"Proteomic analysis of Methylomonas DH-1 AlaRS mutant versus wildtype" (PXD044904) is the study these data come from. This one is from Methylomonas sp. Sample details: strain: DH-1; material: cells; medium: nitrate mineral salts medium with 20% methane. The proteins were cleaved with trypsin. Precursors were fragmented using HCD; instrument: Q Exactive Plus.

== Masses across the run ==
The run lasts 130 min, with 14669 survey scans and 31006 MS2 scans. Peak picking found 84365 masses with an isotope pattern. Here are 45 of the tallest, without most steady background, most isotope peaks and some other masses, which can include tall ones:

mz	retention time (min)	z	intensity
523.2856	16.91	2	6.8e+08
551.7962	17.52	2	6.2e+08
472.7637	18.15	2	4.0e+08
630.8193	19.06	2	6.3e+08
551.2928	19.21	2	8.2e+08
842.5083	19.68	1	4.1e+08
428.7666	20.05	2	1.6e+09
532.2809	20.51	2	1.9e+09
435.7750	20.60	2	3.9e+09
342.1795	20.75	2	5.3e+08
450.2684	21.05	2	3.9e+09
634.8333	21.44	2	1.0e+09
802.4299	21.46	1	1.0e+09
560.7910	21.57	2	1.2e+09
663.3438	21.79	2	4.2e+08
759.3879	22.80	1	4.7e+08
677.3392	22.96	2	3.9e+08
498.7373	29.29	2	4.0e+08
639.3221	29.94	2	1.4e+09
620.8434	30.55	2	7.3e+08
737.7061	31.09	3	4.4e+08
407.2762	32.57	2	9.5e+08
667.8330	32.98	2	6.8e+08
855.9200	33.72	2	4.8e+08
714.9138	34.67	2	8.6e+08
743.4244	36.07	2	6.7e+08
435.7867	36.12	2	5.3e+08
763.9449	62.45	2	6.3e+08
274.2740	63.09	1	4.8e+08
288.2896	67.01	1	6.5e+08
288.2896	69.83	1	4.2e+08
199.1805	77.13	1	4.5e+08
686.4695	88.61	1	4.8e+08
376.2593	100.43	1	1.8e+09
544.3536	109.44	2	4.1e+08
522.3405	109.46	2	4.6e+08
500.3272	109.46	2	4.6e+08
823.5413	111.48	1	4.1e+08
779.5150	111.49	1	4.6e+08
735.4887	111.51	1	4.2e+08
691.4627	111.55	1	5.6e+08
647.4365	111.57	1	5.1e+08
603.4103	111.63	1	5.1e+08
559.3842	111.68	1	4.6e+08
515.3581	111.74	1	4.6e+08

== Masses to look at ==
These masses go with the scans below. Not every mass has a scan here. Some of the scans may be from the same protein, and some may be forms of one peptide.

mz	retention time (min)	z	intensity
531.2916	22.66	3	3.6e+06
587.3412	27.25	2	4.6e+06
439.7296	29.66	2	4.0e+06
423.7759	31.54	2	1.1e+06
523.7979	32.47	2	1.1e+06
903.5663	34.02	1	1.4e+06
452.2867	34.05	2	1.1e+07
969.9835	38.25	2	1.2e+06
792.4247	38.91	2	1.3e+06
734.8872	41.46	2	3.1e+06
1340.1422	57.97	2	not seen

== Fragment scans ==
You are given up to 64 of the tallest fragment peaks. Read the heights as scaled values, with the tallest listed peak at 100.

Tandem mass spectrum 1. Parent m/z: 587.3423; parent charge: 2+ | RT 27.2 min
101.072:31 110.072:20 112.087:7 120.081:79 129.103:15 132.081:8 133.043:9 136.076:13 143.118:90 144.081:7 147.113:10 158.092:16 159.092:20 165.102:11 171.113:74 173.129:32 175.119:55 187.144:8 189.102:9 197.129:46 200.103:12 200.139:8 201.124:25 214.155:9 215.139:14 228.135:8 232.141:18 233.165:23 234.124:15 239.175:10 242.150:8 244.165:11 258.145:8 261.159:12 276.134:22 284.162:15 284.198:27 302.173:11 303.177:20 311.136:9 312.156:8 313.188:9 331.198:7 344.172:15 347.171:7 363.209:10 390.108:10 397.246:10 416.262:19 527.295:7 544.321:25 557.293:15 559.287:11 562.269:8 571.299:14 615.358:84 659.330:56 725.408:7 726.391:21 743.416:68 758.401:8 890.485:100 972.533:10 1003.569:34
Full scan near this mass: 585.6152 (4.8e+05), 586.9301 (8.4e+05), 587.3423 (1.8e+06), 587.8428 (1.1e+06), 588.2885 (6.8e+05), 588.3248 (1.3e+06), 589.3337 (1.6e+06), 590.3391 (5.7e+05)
Potential peptides: {"AVIFQAQLAGR": 0.99}
Identified fragments: y1 175.119, y2 232.141, y3 303.177, y4 416.262, y5 544.321, y6 615.358, y7 743.416, y8 890.485, y9 1003.569, b2 171.113, b3 284.198, y1-NH3 158.092, y5-NH3 527.295, y7-NH3 726.391, a2 143.118, int. QA 200.103, int. QL-CO 214.155, int. IF-CO 233.165, int. QL 242.150, int. IF 261.159, int. FQ 276.134, int. AQL 313.188, int. FQA 347.171, immonium Q 101.072, immonium R-NH3 112.087, immonium F 120.081
Likely co-fragmented peptide: TVTLVPGGLC[Carbamidomethyl]R/2 at m/z 586.83, with b2 201.124, b3 302.173, y6 659.330, y7 758.401, y9 972.533

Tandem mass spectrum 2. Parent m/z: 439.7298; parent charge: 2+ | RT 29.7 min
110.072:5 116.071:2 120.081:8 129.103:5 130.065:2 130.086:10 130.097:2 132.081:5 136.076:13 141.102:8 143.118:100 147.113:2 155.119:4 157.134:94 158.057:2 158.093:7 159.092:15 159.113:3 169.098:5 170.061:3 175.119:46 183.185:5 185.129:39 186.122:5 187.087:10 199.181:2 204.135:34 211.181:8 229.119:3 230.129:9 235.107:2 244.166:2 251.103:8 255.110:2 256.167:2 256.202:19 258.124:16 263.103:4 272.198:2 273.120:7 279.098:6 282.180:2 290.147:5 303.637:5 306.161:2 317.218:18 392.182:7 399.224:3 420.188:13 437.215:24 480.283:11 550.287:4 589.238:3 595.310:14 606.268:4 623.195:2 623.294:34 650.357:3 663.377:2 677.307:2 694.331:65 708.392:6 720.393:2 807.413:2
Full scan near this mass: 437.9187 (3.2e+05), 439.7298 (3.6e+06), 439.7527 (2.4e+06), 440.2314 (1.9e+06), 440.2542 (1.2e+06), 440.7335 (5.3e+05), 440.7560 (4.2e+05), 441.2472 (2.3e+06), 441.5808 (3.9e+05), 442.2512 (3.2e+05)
Potential peptides: {"ALAWFDR": 0.99}
Identified fragments: y1 175.119, y2 290.147, y3 437.215, y4 623.294, y5 694.331, y6 807.413, b2 185.129, b3 256.167, y1-NH3 158.093, y2-NH3 273.120, y3-NH3 420.188, y4-NH3 606.268, y4-NH3 2+ 303.637, y5-NH3 677.307, a2 157.134, int. AW-CO 230.129, int. FD-CO 235.107, int. AW 258.124, int. FD 263.103, immonium F 120.081, immonium W 159.092

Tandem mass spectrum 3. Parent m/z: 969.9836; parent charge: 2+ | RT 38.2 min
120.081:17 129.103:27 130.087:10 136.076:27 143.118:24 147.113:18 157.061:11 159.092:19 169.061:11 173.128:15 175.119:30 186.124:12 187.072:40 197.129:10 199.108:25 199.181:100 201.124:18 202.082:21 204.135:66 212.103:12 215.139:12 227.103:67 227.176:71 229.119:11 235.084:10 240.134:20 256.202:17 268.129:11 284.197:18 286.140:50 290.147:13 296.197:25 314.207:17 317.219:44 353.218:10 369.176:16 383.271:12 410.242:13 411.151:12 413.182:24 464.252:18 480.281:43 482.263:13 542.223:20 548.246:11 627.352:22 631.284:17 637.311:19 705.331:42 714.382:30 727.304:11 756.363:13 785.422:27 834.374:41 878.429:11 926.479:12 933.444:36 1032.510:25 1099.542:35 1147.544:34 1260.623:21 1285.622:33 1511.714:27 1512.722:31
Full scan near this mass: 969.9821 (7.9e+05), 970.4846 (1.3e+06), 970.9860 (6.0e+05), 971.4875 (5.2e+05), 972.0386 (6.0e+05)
Potential peptides: {"LLSNPEWEGQASFYLGK": 0.99}
Identified fragments: y1 147.113, y2 204.135, y3 317.219, y4 480.281, y5 627.352, y6 714.382, y7 785.422, y10 1099.542, y11 1285.622, y13 1511.714, y13 2+ 756.363, b2 227.176, b3 314.207, y1-H2O 129.103, y1-NH3 130.087, y2-H2O 186.124, b3-H2O 296.197, b4-H2O 410.242, a2 199.181, int. EG-H2O 169.061, int. LS-CO 173.128, int. EG 187.072, int. PE-CO 199.108, int. LS 201.124, int. SN 202.082, int. NP 212.103, int. PE 227.103, int. PEW 413.182, int. PEWE 542.223, int. PEWEGQ 727.304, immonium F 120.081, immonium Y 136.076, immonium W 159.092, y13 iso1 1512.722

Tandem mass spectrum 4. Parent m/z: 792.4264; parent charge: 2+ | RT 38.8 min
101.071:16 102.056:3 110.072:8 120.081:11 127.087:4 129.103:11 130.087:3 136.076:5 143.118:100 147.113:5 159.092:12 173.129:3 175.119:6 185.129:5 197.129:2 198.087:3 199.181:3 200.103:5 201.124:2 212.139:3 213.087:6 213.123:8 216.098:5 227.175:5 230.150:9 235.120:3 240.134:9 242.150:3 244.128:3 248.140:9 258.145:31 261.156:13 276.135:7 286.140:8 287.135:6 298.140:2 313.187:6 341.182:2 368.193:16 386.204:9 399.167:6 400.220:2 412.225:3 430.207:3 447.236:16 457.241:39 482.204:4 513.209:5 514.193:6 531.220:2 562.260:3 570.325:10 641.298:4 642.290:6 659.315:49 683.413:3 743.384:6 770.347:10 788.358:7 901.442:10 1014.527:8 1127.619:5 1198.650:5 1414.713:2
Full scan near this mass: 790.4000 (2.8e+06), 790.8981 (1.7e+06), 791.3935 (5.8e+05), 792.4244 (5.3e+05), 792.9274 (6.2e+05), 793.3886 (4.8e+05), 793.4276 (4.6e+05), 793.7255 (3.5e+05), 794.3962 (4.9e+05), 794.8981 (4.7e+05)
Potential peptides: {"[Carbamidomethyl]-ISQALLLEPDWNK": 0.75}
Identified fragments: y1 147.113, y2 261.156, y3 447.236, y4 562.260, y5 659.315, y6 788.358, y7 901.442, y8 1014.527, y9 1127.619, y10 1198.650, b2 258.145, b3 386.204, b4 457.241, b5 570.325, b6 683.413, y1-H2O 129.103, y1-NH3 130.087, y2-NH3 244.128, y3-NH3 430.207, y5-NH3 642.290, y6-H2O 770.347, b2-H2O 240.134, b3-H2O 368.193, a1 143.118, a2 230.150, int. AL 185.129, int. SQ-H2O 198.087, int. LL-CO 199.181, int. QA 200.103, int. PD 213.087, int. SQ 216.098, int. LL 227.175, int. SQA 287.135, int. QAL 313.187, int. PDW 399.167, int. SQAL 400.220, int. PDWN 513.209, immonium Q 101.071, immonium E 102.056, immonium W 159.092

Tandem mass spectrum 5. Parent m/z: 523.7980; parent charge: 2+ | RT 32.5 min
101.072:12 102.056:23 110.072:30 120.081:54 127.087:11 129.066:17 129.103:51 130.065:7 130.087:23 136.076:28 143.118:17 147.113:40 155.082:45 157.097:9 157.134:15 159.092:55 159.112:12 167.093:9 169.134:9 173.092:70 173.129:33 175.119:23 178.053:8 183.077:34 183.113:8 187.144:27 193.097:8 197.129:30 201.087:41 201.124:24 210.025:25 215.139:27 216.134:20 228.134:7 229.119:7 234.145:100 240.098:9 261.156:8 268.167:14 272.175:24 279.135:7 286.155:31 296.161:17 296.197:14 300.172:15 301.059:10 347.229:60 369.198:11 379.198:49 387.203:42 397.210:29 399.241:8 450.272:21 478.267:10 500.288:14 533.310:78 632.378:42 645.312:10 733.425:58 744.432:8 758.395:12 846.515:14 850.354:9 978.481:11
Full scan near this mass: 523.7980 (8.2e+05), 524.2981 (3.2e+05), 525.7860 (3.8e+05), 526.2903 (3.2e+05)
Potential peptides: {"EALTVWLSK": 0.99}
Identified fragments: y1 147.113, y2 234.145, y3 347.229, y4 533.310, y5 632.378, y6 733.425, y7 846.515, b2 201.087, y1-H2O 129.103, y1-NH3 130.087, y2-H2O 216.134, y8-H2O 2+ 450.272, b2-H2O 183.077, b3-H2O 296.161, b4-H2O 397.210, a1 102.056, a2 173.092, int. TV-CO 173.129, int. TV-H2O 183.113, int. LT-CO 187.144, int. LT-H2O 197.129, int. TV 201.124, int. LT 215.139, int. WL-CO 272.175, int. VW 286.155, int. WL 300.172, int. TVW 387.203, int. VWL 399.241, int. LTVW 500.288, immonium W 159.092

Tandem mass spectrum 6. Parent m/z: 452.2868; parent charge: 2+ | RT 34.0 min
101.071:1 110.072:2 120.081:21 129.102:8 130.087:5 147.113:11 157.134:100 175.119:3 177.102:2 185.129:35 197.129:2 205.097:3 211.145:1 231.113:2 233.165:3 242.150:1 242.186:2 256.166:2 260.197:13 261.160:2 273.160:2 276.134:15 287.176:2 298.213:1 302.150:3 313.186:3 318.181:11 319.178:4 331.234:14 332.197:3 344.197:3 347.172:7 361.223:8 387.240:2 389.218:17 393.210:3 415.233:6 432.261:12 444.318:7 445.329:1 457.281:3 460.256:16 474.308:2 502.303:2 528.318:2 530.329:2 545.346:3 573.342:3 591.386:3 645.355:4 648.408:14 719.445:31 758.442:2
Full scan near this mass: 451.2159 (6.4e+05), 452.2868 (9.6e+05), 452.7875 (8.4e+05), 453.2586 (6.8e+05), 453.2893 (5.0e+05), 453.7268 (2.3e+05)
Potential peptides: {"[Carbamidomethyl]-FAALLAIK": 0.90}
Identified fragments: y1 147.113, y2 260.197, y3 331.234, y4 444.318, b1 205.097, b2 276.134, b3 347.172, b4 460.256, b5 573.342, y1-H2O 129.102, y1-NH3 130.087, y2-H2O 242.186, a1 177.102, a3 319.178, a4 432.261, a5 545.346, int. AAL 256.166, int. ALL 298.213, immonium F 120.081

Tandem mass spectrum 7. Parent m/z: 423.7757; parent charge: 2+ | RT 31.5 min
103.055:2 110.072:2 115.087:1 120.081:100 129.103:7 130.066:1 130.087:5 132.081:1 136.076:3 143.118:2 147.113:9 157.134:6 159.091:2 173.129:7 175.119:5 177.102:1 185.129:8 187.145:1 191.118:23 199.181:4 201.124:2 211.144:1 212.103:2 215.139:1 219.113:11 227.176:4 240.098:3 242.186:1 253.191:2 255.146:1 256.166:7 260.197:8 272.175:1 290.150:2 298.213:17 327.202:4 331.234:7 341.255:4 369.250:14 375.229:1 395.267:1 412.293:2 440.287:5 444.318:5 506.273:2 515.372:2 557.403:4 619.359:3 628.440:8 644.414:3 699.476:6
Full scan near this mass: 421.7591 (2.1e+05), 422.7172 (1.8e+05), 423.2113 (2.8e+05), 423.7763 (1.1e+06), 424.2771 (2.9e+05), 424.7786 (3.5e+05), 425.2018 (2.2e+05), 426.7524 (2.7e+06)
Compared with scan 6, the neutral mass is about 57.02 Da lighter. Recurring here: scan 6's y1, y2, y3 and y4. Shifted by that mass: scan 6's b2 to 219.113, b3 to 290.150.
Potential peptides: {"FAALLAIK": 0.99}
Identified fragments: y1 147.113, y2 260.197, y3 331.234, y4 444.318, y5 557.403, y6 628.440, y7 699.476, b2 219.113, b3 290.150, y1-H2O 129.103, y1-NH3 130.087, y2-H2O 242.186, a2 191.118, int. AL-CO 157.134, int. AL 185.129, int. LL-CO 199.181, int. LL 227.176, int. AAL 256.166, int. ALL 298.213, int. AALL 369.250, immonium F 120.081

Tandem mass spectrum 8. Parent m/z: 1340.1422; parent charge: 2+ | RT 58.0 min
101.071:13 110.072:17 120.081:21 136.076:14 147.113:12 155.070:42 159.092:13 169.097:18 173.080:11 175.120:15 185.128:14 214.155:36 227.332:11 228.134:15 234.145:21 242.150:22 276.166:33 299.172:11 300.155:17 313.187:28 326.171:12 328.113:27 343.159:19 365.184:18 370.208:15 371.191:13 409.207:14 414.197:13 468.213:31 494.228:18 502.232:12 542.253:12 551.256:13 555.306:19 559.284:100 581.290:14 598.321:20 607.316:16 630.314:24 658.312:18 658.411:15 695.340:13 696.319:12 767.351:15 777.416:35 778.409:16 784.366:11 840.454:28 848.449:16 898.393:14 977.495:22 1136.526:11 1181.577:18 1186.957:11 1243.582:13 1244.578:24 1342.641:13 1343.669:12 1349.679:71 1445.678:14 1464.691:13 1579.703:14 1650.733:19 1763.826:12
Potential peptides: {"AALDNLDAMLADDPAGFEAGLLEMSK as its M+1 isotope": 0.90}
Identified fragments: y1 147.113, y2 234.145, y3 365.184, y4 494.228, y5 607.316, y7 777.416, y8 848.449, y9 977.495, y11 1181.577, y13 1349.679, y14 1464.691, y15 1579.703, y17 1763.826, b4 371.191, b6 598.321, b5-NH3 468.213, b6-NH3 581.290, b7-H2O 695.340, b7-NH3 696.319, b8-NH3 767.351, b9-NH3 898.393, int. AGL 242.150, int. ALD 300.155, int. DDP 328.113, int. LDN 343.159, int. ALDN 414.197, int. PAGFE 502.232, immonium F 120.081

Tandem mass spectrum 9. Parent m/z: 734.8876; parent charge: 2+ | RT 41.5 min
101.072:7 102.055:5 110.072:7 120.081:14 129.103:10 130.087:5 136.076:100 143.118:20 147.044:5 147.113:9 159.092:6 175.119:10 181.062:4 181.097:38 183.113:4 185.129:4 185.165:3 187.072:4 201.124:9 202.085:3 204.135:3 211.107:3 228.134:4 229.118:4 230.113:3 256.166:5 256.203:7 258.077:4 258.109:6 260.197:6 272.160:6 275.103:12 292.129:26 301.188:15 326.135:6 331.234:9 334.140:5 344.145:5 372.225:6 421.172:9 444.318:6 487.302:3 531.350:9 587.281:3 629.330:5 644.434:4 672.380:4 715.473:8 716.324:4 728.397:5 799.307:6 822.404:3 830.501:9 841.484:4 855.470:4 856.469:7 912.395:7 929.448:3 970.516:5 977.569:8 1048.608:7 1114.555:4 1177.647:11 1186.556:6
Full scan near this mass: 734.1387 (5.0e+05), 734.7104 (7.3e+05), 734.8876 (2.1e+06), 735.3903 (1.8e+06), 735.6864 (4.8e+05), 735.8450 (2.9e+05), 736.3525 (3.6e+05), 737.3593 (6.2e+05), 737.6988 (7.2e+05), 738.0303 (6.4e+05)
Potential peptides: {"YQEAFDALSLALK": 0.99}
Identified fragments: y1 147.113, y2 260.197, y3 331.234, y4 444.318, y5 531.350, y6 644.434, y7 715.473, y8 830.501, y9 977.569, y10 1048.608, y11 1177.647, b2 292.129, b3 421.172, y1-H2O 129.103, y1-NH3 130.087, b2-NH3 275.103, int. LS-H2O 183.113, int. AL 185.129, int. DA 187.072, int. LS 201.124, int. QE-CO 230.113, int. QE 258.109, int. ALS 272.160, int. AFD 334.140, immonium Q 101.072, immonium E 102.055, immonium F 120.081, immonium Y 136.076

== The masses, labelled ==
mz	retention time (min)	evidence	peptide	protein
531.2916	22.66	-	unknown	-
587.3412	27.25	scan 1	AVIFQAQLAGR	Tetratricopeptide repeat protein (A0AA91DEU4)
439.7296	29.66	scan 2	ALAWFDR	Tetratricopeptide repeat protein (A0AA91DEU4)
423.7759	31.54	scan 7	FAALLAIK	Tetratricopeptide repeat protein (A0AA91DEU4)
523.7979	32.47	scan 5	EALTVWLSK	Tetratricopeptide repeat protein (A0AA91DEU4)
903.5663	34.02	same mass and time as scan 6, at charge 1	[Carbamidomethyl]-FAALLAIK	Tetratricopeptide repeat protein (A0AA91DEU4)
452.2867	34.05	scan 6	[Carbamidomethyl]-FAALLAIK	Tetratricopeptide repeat protein (A0AA91DEU4)
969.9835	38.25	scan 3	LLSNPEWEGQASFYLGK	Tetratricopeptide repeat protein (A0AA91DEU4)
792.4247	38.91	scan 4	[Carbamidomethyl]-ISQALLLEPDWNK (uncertain)	Tetratricopeptide repeat protein (A0AA91DEU4), if the peptide is right
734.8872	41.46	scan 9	YQEAFDALSLALK	Tetratricopeptide repeat protein (A0AA91DEU4)
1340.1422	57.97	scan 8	AALDNLDAMLADDPAGFEAGLLEMSK as its M+1 isotope	-

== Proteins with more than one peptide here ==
- Scans 1, 2, 3, 5, 6, 7 and 9: 6 peptides of Tetratricopeptide repeat protein (A1356_06290, A0AA91DEU4, Methylomonas koyamae). These scans cover residues 104-112, 122-129, 222-232, 314-330, 341-347 and 406-418 of its 574 residues. Scan 4 may belong here too.